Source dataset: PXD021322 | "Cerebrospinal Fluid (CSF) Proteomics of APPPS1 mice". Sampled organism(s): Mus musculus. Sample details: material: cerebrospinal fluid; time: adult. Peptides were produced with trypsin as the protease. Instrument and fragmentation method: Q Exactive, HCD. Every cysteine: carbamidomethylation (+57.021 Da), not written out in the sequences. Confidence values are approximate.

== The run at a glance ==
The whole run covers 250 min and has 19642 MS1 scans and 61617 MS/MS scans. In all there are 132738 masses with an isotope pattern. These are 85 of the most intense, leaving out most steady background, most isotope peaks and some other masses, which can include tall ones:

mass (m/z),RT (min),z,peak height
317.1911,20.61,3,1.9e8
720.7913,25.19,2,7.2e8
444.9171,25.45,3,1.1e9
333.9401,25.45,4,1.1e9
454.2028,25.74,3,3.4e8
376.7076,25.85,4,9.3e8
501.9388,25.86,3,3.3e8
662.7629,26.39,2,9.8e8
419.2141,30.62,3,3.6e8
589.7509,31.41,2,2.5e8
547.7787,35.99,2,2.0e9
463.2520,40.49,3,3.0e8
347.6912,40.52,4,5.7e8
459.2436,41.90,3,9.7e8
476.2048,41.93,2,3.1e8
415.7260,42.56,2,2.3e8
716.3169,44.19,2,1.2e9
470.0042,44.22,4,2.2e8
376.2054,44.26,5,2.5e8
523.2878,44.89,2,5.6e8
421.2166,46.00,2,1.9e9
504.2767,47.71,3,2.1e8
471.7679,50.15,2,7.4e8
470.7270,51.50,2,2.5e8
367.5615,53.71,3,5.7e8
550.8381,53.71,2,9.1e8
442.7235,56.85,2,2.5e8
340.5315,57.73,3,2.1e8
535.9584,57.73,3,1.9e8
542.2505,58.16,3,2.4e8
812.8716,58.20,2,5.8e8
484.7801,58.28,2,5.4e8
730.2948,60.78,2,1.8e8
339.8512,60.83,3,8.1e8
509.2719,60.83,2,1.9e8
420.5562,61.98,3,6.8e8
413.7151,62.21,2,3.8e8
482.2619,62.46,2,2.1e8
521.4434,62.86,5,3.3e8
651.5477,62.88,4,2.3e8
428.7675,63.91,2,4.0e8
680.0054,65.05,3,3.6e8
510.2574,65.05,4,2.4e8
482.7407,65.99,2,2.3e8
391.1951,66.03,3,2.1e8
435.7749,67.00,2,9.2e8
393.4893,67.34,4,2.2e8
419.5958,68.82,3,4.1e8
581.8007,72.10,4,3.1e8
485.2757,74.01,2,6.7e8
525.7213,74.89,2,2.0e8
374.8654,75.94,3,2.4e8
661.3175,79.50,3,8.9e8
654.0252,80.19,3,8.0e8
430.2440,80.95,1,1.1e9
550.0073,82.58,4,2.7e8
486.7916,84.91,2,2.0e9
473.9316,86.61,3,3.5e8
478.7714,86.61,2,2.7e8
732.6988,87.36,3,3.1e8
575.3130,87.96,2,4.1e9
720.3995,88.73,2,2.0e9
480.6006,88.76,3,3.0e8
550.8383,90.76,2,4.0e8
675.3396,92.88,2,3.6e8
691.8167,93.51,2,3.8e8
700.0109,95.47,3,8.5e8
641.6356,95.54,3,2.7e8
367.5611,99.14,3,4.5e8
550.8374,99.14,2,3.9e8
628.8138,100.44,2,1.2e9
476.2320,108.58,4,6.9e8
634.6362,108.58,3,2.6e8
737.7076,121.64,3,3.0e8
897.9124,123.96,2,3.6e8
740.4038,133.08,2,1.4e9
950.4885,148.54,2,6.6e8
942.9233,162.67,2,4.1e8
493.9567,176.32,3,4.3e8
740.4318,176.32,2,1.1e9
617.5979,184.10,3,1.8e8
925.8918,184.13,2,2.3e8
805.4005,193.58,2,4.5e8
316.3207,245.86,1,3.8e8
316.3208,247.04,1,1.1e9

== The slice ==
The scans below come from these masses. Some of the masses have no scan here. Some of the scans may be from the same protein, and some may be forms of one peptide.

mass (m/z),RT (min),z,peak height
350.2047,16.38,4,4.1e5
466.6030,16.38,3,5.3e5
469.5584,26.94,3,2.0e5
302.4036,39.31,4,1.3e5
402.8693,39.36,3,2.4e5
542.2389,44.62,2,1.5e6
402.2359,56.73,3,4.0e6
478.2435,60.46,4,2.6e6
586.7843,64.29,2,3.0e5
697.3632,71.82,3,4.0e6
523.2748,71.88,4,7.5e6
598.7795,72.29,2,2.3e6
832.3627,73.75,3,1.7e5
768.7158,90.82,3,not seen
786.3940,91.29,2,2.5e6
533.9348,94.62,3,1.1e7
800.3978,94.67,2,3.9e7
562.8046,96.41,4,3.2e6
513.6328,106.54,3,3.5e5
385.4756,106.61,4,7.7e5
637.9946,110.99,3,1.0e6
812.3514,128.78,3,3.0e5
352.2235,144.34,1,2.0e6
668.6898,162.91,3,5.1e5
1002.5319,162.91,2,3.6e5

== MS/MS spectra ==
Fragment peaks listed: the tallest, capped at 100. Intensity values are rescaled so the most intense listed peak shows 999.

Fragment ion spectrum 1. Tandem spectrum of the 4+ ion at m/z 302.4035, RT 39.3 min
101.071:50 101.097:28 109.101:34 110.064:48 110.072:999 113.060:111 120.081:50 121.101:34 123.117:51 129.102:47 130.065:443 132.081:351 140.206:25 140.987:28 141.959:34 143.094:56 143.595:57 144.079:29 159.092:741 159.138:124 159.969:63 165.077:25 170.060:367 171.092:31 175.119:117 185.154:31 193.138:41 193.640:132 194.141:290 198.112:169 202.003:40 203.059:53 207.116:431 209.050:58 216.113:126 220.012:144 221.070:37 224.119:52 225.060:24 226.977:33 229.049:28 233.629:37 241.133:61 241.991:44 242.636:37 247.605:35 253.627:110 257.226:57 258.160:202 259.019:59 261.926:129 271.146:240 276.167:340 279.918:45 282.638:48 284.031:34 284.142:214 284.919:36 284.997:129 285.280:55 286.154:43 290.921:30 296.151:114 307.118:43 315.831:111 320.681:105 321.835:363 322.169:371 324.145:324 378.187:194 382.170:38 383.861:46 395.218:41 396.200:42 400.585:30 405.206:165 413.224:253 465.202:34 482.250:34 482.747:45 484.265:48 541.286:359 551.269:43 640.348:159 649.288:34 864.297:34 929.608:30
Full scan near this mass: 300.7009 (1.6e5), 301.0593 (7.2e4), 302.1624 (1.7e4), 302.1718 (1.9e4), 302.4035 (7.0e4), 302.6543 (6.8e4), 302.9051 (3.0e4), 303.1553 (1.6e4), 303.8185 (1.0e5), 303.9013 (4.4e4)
Fragment annotation:
- 110.07: H immonium
- 159.09: W immonium
- 175.12: y1+
- 198.11: y3-H2O++
- 207.12: y3++
- 216.11: a2+
- 233.63: y4-H2O++
- 242.64: y4++
- 258.16: y2-H2O+
- 271.15: y5++
- 276.17: y2+
- 286.15: int WV
- 296.15: int WH-CO
- 320.68: y6++
- 321.84: y8+++
- 322.17: y8+++ isotope
- 324.15: int WH
- 383.86: y9+++
- 395.22: y3-H2O+
- 396.20: y3-NH3+
- 405.21: y7-NH3++
- 413.22: y3+
- 482.25: y8++
- 484.27: y4+
- 541.29: y5+
- 640.35: y6+
Peptide call: GWHWVGAHTR [very high, 99%]
Protein: N-acetylmuramoyl-L-alanine amidase (Pglyrp2, Q8VCS0)

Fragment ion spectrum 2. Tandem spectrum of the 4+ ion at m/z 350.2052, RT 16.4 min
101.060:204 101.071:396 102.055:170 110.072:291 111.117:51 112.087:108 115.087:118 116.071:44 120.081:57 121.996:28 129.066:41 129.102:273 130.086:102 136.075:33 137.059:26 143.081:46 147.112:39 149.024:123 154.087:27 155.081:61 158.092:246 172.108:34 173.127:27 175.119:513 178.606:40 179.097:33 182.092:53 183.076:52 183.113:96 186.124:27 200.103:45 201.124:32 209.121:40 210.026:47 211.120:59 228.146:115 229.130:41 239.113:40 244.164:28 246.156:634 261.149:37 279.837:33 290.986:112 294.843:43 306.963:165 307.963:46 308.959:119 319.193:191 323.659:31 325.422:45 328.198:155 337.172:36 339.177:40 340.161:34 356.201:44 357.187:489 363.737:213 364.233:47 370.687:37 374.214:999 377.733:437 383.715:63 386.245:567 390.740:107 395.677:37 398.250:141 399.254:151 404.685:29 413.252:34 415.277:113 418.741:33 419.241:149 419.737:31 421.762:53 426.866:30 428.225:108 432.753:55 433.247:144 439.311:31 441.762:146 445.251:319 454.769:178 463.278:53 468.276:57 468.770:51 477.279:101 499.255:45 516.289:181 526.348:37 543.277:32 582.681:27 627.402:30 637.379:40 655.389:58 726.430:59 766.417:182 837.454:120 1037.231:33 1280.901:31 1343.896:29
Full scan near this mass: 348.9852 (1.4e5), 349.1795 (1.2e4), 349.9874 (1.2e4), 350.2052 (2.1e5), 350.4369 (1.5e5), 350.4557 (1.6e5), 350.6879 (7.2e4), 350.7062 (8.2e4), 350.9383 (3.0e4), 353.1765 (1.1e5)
Fragment annotation:
- 101.07: Q immonium
- 102.06: E immonium
- 112.09: R-NH3 immonium
- 115.09: int AA-CO
- 143.08: int AA
- 158.09: y1-NH3+
- 172.11: int QA-CO
- 175.12: y1+
- 179.10: y3-NH3++
- 186.12: int GK
- 200.10: int QA
- 211.12: b2-NH3+
- 228.15: b2+
- 229.13: y2-NH3+
- 246.16: y2+
- 294.84: b8+++
- 319.19: b6-H2O++
- 328.20: b6++
- 356.20: y3-H2O+
- 357.19: y3-NH3+
- 374.21: y3+
- 377.73: b7++
- 398.25: b4+
- 428.23: y4-NH3+
- 432.75: b8-H2O++
- 433.25: b8-NH3++
- 441.76: b8++
- 445.25: y4+
- 468.28: b9-H2O++
- 468.77: b9-NH3++
- 477.28: b9++
- 516.29: y5+
- 526.35: b5+
- 637.38: b6-H2O+
- 655.39: b6+
Peptide call: ARLGKEVQAAQAR [very high, 99%]
Protein: Apolipoprotein E (Apoe, P08226)

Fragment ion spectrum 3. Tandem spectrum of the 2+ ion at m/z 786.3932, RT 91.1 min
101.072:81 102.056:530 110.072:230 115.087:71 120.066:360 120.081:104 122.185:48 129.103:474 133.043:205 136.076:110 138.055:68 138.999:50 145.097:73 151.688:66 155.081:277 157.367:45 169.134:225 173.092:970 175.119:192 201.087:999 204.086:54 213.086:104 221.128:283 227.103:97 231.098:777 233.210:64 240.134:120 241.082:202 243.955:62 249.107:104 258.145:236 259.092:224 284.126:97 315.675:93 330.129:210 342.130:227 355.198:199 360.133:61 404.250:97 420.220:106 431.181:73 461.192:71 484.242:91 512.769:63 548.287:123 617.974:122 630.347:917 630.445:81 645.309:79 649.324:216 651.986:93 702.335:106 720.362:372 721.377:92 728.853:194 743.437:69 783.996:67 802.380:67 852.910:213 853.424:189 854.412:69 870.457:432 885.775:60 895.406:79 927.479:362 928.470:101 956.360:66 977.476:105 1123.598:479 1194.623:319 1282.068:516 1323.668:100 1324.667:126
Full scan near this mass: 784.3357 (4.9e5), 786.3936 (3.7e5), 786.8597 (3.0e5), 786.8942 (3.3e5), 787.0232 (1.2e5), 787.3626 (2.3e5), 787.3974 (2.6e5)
Fragment annotation:
- 101.07: Q immonium
- 102.06: y1-H2O+
- 120.07: y1+
- 231.10: y2-H2O+
- 240.13: b2-H2O+
- 249.11: y2+
- 258.15: b2+
- 330.13: int AEE
- 431.18: y4-H2O+
- 512.77: b9++
- 645.31: y6+
- 702.34: y7+
- 853.42: b7-NH3+
- 870.46: b7+
- 927.48: b8+
- 1123.60: b10+
- 1323.67: b12+
- 1324.67: b12+ isotope
Peptide call: KELEEQLGPVAEET [very high, 99%]
Protein: Apolipoprotein E (Apoe, P08226)

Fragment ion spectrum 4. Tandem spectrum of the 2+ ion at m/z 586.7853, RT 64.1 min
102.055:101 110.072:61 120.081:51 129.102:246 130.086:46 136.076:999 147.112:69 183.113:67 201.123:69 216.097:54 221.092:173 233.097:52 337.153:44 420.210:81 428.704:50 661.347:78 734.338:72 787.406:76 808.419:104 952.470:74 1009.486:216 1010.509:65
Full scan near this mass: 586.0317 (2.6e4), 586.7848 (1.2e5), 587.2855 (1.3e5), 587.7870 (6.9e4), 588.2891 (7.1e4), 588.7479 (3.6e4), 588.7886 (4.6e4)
Fragment annotation:
- 102.06: E immonium
- 120.08: F immonium
- 129.10: y1-H2O+
- 130.09: y1-NH3+
- 136.08: Y immonium
- 147.11: y1+
- 221.09: b2+
- 420.21: y4+
- 661.35: y6+
- 808.42: y7+
- 952.47: y9+
- 1009.49: y10+
Peptide call: YGGSFLQGSEK [very high, 99%]
Protein: Complement component C6 (C6, E9Q6D8)

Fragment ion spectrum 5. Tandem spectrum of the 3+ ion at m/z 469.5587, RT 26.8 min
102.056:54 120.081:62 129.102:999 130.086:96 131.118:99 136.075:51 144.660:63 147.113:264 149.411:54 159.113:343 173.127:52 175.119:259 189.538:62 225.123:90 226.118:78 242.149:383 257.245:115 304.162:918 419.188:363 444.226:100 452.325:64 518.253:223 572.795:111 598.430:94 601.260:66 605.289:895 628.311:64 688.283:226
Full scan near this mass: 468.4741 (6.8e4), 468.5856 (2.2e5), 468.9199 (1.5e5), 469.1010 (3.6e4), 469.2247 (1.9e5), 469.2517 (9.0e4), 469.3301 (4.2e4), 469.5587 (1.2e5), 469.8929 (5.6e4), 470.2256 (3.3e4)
Fragment annotation:
- 102.06: E immonium
- 175.12: y1+
- 226.12: b2-NH3+
- 304.16: y2+
- 419.19: y3+
- 518.25: y4+
- 601.26: b5+
- 605.29: y5+
- 688.28: b6+
Peptide call: NKNEDSLSVDER selected as M+1 [very high, 98%]
Protein: Complement component C6 (C6, E9Q6D8)

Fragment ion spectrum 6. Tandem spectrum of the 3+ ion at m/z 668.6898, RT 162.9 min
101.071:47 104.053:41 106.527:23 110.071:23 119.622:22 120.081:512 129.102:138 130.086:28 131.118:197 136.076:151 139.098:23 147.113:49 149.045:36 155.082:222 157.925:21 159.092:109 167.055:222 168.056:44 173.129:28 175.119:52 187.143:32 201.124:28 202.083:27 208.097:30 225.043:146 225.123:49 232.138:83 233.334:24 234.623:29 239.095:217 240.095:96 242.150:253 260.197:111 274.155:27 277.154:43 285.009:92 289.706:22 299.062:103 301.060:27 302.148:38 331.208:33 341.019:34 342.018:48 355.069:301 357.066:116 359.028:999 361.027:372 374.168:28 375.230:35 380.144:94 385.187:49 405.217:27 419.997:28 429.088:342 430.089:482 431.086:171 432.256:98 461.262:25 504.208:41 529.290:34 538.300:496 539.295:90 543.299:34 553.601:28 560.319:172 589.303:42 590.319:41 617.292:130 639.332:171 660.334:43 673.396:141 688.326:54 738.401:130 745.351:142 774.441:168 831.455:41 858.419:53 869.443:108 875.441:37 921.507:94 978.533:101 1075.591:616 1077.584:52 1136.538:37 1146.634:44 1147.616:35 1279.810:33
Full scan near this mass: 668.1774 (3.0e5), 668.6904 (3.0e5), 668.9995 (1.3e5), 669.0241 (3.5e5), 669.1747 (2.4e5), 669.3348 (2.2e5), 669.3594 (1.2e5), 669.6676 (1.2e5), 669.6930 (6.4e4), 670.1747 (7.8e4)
Fragment annotation:
- 101.07: Q immonium
- 120.08: F immonium
- 175.12: y1+
- 225.12: b2-NH3+
- 232.14: y2+
- 242.15: b2+
- 302.15: int PGF
- 331.21: y3+
- 432.26: y4+
- 461.26: y8++
- 504.21: int PDSGF
- 529.29: y10-H2O++
- 538.30: y10++
- 543.30: y5-NH3+
- 560.32: y5+
- 617.29: int PDSGFL
- 673.40: y6+
- 745.35: b7+
- 774.44: y7+
- 858.42: b8+
- 921.51: y8+
- 978.53: y9+
- 1075.59: y10+
- 1146.63: y11+
Peptide call: LQPDSGFLAPGFTLQTVGR [very high, 99%]
Protein: A disintegrin and metalloproteinase with thrombospondin motifs 1 (Adamts1, P97857)
Likely also present: KLFAWDNFNMVTYDIK (3+, m/z 669.00): y1+ 147.11, y2+ 260.20, y5+ 639.33, y6+ 738.40, y7+ 869.44, b7+ 875.44

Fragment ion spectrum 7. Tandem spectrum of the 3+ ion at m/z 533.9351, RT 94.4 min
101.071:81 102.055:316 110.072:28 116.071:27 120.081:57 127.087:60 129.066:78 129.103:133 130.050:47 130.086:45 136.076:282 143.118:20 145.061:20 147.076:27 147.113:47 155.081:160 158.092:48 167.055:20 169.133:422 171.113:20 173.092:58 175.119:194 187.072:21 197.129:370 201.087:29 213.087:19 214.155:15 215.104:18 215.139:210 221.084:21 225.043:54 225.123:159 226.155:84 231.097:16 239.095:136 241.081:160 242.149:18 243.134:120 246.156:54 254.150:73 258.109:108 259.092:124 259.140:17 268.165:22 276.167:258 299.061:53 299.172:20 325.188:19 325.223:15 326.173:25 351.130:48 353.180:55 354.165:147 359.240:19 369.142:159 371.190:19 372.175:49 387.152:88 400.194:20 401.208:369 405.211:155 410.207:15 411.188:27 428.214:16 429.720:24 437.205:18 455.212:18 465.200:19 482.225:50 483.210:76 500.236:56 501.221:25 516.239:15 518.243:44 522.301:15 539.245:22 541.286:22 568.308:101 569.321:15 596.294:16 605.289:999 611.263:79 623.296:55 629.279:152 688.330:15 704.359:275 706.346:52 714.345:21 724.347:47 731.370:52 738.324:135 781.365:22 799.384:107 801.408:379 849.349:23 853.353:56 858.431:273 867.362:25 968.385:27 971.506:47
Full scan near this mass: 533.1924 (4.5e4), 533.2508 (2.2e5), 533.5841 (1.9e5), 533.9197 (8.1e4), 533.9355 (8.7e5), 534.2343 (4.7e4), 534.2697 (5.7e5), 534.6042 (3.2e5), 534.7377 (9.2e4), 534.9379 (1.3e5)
Fragment annotation:
- 101.07: Q immonium
- 102.06: a1+
- 127.09: int GP-CO
- 143.12: int LG-CO
- 155.08: int GP
- 158.09: y1-NH3+
- 169.13: int PV-CO
- 171.11: int LG
- 173.09: int AE-CO
- 175.12: y1+
- 197.13: int PV
- 201.09: int AE
- 213.09: int ET-H2O
- 214.16: int QL-CO
- 215.14: a2+
- 225.12: b2-H2O+
- 231.10: int ET
- 241.08: int EE-H2O
- 242.15: int QL
- 243.13: b2+
- 254.15: int GPV
- 258.11: int EQ
- 259.09: int EE
- 259.14: y2-NH3+
- 268.17: int LGP
- 276.17: y2+
- 299.17: int QLG
- 325.19: int GPVA
- 353.18: int EQL-H2O
- 354.17: b3-H2O+
- 369.14: int EEQ-H2O
- 371.19: int EQL
- 372.18: b3+
- 387.15: int EEQ
- 401.21: y7++
- 405.21: y3+
- 410.21: y11+++
- 428.21: int EQLG
- 429.72: y8++
- 483.21: b4-H2O+
- 500.24: int LEEQ
- 501.22: b4+
- 516.24: y4-H2O+
- 541.29: y10-H2O++
- 605.29: y5+
- 611.26: b5-H2O+
- 629.28: b5+
- 704.36: y6+
- 724.35: b6-H2O+
- 799.38: b7+
- 801.41: y7+
- 858.43: y8+
Peptide call: ELEEQLGPVAEETR [very high, 99%]
Protein: Apolipoprotein E (Apoe, P08226)

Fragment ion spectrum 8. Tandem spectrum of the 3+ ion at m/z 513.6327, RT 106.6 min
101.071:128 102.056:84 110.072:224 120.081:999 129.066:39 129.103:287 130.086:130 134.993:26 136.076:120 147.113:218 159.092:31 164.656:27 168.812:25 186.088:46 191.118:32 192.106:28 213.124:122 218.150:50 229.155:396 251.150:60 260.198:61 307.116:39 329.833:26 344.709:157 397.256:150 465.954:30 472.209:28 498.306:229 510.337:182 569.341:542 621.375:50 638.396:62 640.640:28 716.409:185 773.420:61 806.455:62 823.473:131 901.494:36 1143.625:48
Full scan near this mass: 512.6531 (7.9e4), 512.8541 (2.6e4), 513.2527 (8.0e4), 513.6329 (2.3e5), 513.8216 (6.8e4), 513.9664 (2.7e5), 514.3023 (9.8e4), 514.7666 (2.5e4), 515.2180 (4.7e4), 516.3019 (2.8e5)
Fragment annotation:
- 101.07: Q immonium
- 110.07: H immonium
- 120.08: F immonium
- 129.10: y1-H2O+
- 130.09: y1-NH3+
- 147.11: y1+
- 186.09: int GQ
- 251.15: int LH
- 260.20: y2+
- 397.26: y3+
- 498.31: b4+
- 510.34: y4+
- 569.34: b5+
- 621.38: y5-NH3+
- 638.40: y5+
- 716.41: b6+
- 773.42: b7+
- 806.46: y7-NH3+
- 823.47: y7+
- 901.49: b8+
Peptide call: LRLDAFGQQLHLK [very high, 99%]
Protein: A disintegrin and metalloproteinase with thrombospondin motifs 1 (Adamts1, P97857)

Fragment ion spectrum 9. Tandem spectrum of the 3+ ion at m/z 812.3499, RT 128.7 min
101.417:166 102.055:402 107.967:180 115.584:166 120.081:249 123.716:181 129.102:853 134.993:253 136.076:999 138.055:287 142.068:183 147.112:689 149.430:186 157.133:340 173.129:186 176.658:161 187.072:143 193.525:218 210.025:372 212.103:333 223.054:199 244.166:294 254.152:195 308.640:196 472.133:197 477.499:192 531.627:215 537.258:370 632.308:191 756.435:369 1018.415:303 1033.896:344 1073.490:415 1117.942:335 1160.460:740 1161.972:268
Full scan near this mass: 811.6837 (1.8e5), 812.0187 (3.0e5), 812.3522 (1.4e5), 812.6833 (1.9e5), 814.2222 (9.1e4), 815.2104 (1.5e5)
Fragment annotation: none
Peptide call: no peptide assigned

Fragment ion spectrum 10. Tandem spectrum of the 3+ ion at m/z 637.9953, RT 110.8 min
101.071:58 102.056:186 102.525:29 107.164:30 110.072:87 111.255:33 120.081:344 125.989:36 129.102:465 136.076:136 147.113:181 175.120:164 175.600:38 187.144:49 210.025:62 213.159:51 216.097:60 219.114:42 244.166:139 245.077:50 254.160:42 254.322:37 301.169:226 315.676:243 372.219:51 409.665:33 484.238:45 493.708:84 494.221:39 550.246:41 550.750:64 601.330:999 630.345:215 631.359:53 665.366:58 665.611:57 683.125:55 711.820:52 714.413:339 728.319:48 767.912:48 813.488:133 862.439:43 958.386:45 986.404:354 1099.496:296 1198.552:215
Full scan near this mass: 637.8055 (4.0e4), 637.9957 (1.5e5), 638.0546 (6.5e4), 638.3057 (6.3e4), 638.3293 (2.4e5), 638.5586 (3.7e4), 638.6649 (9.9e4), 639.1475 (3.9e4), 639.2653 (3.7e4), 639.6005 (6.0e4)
Fragment annotation:
- 102.06: E immonium
- 175.12: y1+
- 213.16: int LV
- 245.08: int ED
- 254.16: b2+
- 301.17: y5++
- 493.71: b8++
- 550.25: b9++
- 601.33: y5+
- 714.41: y6+
- 728.32: b6+
- 813.49: y7+
- 986.40: b8+
- 1099.50: b9+
- 1198.55: b10+
Peptide call: RPTEEDEELVLPSLER [high, 90%]
Protein: A disintegrin and metalloproteinase with thrombospondin motifs 1 (Adamts1, P97857)

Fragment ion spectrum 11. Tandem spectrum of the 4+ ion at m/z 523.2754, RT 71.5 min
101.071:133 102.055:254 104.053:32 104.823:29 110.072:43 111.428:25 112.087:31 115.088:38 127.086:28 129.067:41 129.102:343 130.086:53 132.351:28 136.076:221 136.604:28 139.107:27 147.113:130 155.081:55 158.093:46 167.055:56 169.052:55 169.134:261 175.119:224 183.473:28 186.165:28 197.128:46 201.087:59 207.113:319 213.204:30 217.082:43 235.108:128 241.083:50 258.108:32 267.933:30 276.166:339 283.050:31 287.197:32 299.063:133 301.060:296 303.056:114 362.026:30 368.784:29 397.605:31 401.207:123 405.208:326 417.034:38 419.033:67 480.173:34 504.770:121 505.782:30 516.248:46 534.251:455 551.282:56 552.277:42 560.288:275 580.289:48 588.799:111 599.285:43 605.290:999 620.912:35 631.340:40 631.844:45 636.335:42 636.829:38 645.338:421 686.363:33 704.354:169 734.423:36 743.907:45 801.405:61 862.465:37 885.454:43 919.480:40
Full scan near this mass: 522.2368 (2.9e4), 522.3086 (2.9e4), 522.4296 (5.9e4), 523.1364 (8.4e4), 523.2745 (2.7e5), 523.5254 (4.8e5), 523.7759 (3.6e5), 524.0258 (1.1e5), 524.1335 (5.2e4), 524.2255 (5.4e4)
Relative to scan 7, the neutral mass is about 490.29 Da heavier. Recurring here: scan 7's y1+, y2+, y3+, y5+, y6+, y7+ and y7++. Shifted by that mass: that scan's b3+ to 862.47 (b7+ here).
Fragment annotation:
- 101.07: Q immonium
- 102.06: E immonium
- 112.09: R-NH3 immonium
- 127.09: int GP-CO
- 136.08: Y immonium
- 155.08: int GP
- 158.09: y1-NH3+
- 169.13: int PV-CO
- 175.12: y1+
- 197.13: int PV
- 201.09: int AE
- 207.11: a2+
- 235.11: b2+
- 258.11: int EQ
- 276.17: y2+
- 401.21: y7++
- 405.21: y3+
- 516.25: y4-H2O+
- 534.25: y4+
- 551.28: b9-H2O++
- 560.29: b9++
- 605.29: y5+
- 636.34: b11-H2O++
- 636.83: b11-NH3++
- 645.34: b11++
- 704.35: y6+
- 801.41: y7+
- 862.47: b7+
- 919.48: y16-H2O++
Peptide call: AYKKELEEQLGPVAEETR [very high, 98%]
Protein: Apolipoprotein E (Apoe, P08226)

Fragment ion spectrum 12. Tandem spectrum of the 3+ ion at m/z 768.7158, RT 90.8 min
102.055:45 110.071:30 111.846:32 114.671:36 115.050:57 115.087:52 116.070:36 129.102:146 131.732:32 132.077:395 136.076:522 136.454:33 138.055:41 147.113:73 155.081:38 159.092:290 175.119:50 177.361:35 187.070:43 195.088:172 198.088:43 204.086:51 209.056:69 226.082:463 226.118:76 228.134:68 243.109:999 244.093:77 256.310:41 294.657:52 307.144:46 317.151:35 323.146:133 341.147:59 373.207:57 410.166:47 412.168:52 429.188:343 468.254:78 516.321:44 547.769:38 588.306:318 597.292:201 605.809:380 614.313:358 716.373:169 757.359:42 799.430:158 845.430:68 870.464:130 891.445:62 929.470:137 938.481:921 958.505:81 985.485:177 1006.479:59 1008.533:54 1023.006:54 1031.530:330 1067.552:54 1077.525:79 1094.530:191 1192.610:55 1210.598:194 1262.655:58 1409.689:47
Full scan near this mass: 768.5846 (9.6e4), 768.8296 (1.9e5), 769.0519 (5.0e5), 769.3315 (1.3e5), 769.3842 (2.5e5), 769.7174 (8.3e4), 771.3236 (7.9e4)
Fragment annotation:
- 155.08: int GP
- 159.09: W immonium
- 187.07: int DA
- 226.08: b2-NH3+
- 226.12: int PQ
- 243.11: b2+
- 244.09: int QD
- 341.15: int PQD
- 373.21: y4+
- 412.17: b3-NH3+
- 429.19: b3+
- 468.25: int PVRD
- 547.77: b9++
- 597.29: y13-NH3++
- 605.81: y13++
- 614.31: y7+
- 799.43: y9+
- 870.46: y10+
- 929.47: y19-H2O++
- 938.48: y19++
- 985.49: y11+
- 1006.48: b19-NH3++
- 1023.01: y20-NH3++
- 1031.53: y20++
- 1077.53: b9-NH3+
- 1094.53: b9+
- 1192.61: y13-H2O+
- 1210.60: y13+
Peptide call: NQWPVRDPTPQDAGKPSGPGSI [high, 90%]
Protein: A disintegrin and metalloproteinase with thrombospondin motifs 1 (Adamts1, P97857)

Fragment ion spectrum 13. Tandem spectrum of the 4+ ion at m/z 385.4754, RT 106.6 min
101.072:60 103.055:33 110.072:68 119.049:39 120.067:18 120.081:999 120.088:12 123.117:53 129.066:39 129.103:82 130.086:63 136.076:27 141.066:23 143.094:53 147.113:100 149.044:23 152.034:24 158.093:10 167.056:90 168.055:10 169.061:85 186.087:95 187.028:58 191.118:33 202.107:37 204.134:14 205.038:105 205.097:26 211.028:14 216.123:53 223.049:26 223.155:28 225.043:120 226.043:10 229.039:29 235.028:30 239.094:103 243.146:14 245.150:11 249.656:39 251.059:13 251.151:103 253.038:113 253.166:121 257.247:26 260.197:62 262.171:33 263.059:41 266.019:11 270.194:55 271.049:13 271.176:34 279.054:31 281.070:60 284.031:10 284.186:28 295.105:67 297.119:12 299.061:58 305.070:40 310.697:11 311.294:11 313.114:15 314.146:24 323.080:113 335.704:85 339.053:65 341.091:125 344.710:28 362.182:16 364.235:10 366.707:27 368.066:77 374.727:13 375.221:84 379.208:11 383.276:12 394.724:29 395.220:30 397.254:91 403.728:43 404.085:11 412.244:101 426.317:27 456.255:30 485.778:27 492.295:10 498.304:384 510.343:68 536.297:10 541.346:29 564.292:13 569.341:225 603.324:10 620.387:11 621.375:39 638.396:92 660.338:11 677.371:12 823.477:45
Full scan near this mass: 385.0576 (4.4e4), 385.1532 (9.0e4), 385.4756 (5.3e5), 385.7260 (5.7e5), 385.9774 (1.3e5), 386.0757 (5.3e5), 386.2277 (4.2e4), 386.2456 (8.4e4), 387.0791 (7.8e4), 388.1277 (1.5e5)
The same neutral mass as scan 8, in a different charge state and at about the same time. The peaks in common include scan 8's b4+, b5+, y1+, y2+, y3+, y4+, y5+ and y7+.
Fragment annotation:
- 101.07: Q immonium
- 110.07: H immonium
- 120.08: F immonium
- 129.10: y1-H2O+
- 130.09: y1-NH3+
- 147.11: y1+
- 158.09: int GQ-CO
- 186.09: int GQ
- 205.10: int FG
- 223.16: int LH-CO
- 249.66: b4++
- 251.15: int LH
- 253.17: b2-NH3+
- 260.20: y2+
- 270.19: b2+
- 314.15: int GQQ
- 364.24: int LHL
- 375.22: y6-NH3++
- 379.21: int QLH
- 383.28: b3+
- 397.25: y3+
- 403.73: y7-NH3++
- 412.24: y7++
- 456.26: int RLDA
- 485.78: y8++
- 492.30: int QLHL
- 498.30: b4+
- 510.34: y4+
- 541.35: a5+
- 569.34: b5+
- 621.38: y5-NH3+
- 638.40: y5+
- 823.48: y7+
Peptide call: LRLDAFGQQLHLK [very high, 99%]
Protein: A disintegrin and metalloproteinase with thrombospondin motifs 1 (Adamts1, P97857)

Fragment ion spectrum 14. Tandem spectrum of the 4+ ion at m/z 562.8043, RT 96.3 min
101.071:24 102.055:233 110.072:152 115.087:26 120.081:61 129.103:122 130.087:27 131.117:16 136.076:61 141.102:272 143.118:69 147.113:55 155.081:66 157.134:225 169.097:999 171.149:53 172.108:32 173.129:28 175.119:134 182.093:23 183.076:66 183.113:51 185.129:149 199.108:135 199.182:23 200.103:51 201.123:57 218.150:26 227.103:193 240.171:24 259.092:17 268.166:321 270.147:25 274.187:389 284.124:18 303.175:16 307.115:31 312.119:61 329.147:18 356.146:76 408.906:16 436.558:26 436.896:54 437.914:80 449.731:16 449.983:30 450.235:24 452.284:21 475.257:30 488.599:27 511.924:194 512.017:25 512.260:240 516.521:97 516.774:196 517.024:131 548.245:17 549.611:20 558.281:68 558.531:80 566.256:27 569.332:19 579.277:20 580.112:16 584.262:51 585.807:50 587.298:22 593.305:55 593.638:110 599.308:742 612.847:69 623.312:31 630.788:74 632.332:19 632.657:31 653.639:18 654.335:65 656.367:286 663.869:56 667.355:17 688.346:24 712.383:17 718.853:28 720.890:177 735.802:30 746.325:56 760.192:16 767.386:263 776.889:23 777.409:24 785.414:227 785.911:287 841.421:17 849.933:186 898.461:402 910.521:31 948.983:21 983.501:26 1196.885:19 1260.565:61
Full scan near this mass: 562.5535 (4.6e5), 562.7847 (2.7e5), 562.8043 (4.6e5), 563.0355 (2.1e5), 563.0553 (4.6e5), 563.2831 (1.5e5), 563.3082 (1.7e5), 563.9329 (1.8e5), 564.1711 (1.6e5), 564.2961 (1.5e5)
Fragment annotation:
- 101.07: Q immonium
- 102.06: E immonium
- 110.07: H immonium
- 120.08: F immonium
- 157.13: a2+
- 175.12: y1+
- 185.13: b2+
- 268.17: int PAV
- 356.15: int PEE
- 408.91: y10+++
- 437.91: y11+++
- 452.28: b5+
- 516.52: y18++++
- 516.77: y18++++ isotope
- 517.02: y18++++ 2nd isotope
- 569.33: y9++
- 599.31: y15+++
- 612.85: y10++
- 632.33: y16+++
- 656.37: y11++
- 712.38: y12-NH3++
- 720.89: y12++
- 776.89: y13-NH3++
- 785.41: y13++
- 785.91: y13++ isotope
- 841.42: y14-NH3++
- 849.93: y14++
- 898.46: y15++
- 910.52: y7+
- 983.50: y17++
Peptide call: LAPAVPEEESSARPQFHILR selected as M+1 [very high, 99%]
Protein: A disintegrin and metalloproteinase with thrombospondin motifs 1 (Adamts1, P97857)

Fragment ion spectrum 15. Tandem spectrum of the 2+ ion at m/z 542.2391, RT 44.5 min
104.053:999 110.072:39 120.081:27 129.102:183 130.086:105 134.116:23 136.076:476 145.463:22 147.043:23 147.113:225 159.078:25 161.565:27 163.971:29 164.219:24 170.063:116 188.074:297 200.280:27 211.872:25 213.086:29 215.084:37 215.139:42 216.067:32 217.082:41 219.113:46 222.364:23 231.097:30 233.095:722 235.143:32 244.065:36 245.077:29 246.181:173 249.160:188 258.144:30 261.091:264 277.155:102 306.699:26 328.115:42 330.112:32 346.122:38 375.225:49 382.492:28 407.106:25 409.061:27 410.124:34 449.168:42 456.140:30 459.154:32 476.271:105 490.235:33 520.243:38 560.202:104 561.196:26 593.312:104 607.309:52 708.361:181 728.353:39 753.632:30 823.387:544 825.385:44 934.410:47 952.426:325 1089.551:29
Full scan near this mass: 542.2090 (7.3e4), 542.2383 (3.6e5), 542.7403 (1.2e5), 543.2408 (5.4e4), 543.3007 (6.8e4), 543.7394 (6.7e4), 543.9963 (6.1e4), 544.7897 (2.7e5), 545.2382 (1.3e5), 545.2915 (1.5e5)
Fragment annotation:
- 104.05: M immonium
- 129.10: y1-H2O+
- 130.09: y1-NH3+
- 147.11: y1+
- 213.09: int TE-H2O
- 217.08: int DT
- 231.10: int TE
- 233.10: a2+
- 245.08: int ED
- 246.18: y2+
- 261.09: b2+
- 328.12: int EDT-H2O
- 346.12: int EDT
- 375.23: y3+
- 449.17: int DTMT
- 459.15: b4-H2O+
- 476.27: y4+
- 607.31: y5+
- 708.36: y6+
- 823.39: y7+
- 934.41: y8-H2O+
- 952.43: y8+
Peptide call: MEDTMTEVK [very high, 99%]
Protein: Apolipoprotein E (Apoe, P08226)

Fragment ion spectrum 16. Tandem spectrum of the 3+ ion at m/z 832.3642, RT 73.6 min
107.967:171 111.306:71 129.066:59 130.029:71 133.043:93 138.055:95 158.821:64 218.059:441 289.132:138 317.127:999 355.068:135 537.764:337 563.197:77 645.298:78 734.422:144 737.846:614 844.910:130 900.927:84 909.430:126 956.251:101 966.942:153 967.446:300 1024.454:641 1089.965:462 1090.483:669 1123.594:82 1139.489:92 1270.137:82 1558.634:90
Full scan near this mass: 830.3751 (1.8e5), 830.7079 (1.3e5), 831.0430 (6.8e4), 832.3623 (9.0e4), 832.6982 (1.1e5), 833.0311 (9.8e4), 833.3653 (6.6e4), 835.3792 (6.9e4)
Fragment annotation:
- 133.04: a1+
- 218.06: b2+
- 289.13: a3+
- 317.13: b3+
- 537.76: y9++
- 563.20: b5+
- 737.85: y13++
- 844.91: y15++
- 900.93: y16-NH3++
- 909.43: y16++
- 966.94: y17++
- 967.45: y17++ isotope
- 1024.45: y18++
- 1089.97: y19++
Peptide call: CGVMDDETLPTSDSRPESQNTR [high, 90%]
Protein: A disintegrin and metalloproteinase with thrombospondin motifs 1 (Adamts1, P97857)

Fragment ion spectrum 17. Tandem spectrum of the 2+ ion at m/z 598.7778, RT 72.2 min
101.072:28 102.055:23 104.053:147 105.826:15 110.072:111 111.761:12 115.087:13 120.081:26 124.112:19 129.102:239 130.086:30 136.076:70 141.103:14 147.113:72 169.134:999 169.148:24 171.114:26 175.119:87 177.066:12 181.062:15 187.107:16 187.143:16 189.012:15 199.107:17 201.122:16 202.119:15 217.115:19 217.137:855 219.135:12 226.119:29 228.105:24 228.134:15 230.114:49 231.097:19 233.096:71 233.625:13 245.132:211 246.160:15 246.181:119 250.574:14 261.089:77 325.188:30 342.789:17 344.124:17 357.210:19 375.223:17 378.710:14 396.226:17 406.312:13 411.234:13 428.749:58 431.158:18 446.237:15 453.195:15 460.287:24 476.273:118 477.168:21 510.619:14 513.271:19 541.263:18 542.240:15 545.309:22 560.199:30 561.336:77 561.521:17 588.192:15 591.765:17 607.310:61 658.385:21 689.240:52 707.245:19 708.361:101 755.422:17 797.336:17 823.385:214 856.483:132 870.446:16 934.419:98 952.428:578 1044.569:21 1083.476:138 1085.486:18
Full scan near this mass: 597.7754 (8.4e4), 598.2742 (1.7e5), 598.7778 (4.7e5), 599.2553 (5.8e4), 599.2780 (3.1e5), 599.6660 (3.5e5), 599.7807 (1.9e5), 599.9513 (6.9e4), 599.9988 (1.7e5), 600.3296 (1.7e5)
Against scan 15, the neutral mass is about 113.08 Da heavier. Recurring here: scan 15's y1+, y2+, y3+, y4+, y5+, y6+, y7+ and y8+.
Fragment annotation:
- 102.06: E immonium
- 104.05: M immonium
- 129.10: y1-H2O+
- 130.09: y1-NH3+
- 147.11: y1+
- 217.14: a2+
- 231.10: int TE
- 233.10: int TM
- 245.13: b2+
- 246.18: y2+
- 261.09: int ME
- 357.21: y3-H2O+
- 375.22: y3+
- 476.27: y4+
- 477.17: int MEDT
- 542.24: y9++
- 607.31: y5+
- 708.36: y6+
- 823.39: y7+
- 934.42: y8-H2O+
- 952.43: y8+
- 1083.48: y9+
Peptide call: LMEDTMTEVK [very high, 99%]
Protein: Apolipoprotein E (Apoe, P08226)

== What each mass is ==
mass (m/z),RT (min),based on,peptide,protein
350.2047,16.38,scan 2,ARLGKEVQAAQAR,Apoe
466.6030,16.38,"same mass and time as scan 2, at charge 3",ARLGKEVQAAQAR,Apoe
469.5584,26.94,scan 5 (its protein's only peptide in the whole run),NKNEDSLSVDER selected as M+1,C6 (rests on one peptide)
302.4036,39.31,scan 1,GWHWVGAHTR,Pglyrp2
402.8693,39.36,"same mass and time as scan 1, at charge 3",GWHWVGAHTR,Pglyrp2
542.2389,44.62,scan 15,MEDTMTEVK,Apoe
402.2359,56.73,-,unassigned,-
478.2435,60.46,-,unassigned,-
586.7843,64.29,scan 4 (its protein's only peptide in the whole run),YGGSFLQGSEK,C6 (rests on one peptide)
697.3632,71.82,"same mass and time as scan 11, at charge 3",AYKKELEEQLGPVAEETR,Apoe
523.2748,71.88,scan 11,AYKKELEEQLGPVAEETR,Apoe
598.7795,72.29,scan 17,LMEDTMTEVK,Apoe
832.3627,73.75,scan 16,CGVMDDETLPTSDSRPESQNTR,Adamts1
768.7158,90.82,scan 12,NQWPVRDPTPQDAGKPSGPGSI,Adamts1
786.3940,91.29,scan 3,KELEEQLGPVAEET,Apoe
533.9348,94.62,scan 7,ELEEQLGPVAEETR,Apoe
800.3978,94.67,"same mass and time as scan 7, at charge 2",ELEEQLGPVAEETR,Apoe
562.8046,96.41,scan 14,LAPAVPEEESSARPQFHILR selected as M+1,Adamts1
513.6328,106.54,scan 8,LRLDAFGQQLHLK,Adamts1
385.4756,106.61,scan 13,LRLDAFGQQLHLK,Adamts1
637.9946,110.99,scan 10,RPTEEDEELVLPSLER,Adamts1
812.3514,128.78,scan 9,unassigned,-
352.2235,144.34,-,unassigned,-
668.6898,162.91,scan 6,LQPDSGFLAPGFTLQTVGR,Adamts1
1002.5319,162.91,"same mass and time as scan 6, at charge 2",LQPDSGFLAPGFTLQTVGR,Adamts1

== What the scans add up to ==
- Scans 2, 3, 7, 11, 15 and 17: 6 peptides of Apolipoprotein E (Apoe, P08226). These scans cover residues 73-113 of its 311 residues.
- Scans 4 and 5: 2 peptides of Complement component C6 (C6, E9Q6D8). These scans cover residues 264-275 and 429-439 of its 934 residues.
- Scans 6, 8, 10, 12, 13, 14 and 16: 6 peptides of A disintegrin and metalloproteinase with thrombospondin motifs 1 (Adamts1, P97857). These scans cover residues 55-70, 81-112, 176-195 and 206-249 of its 968 residues.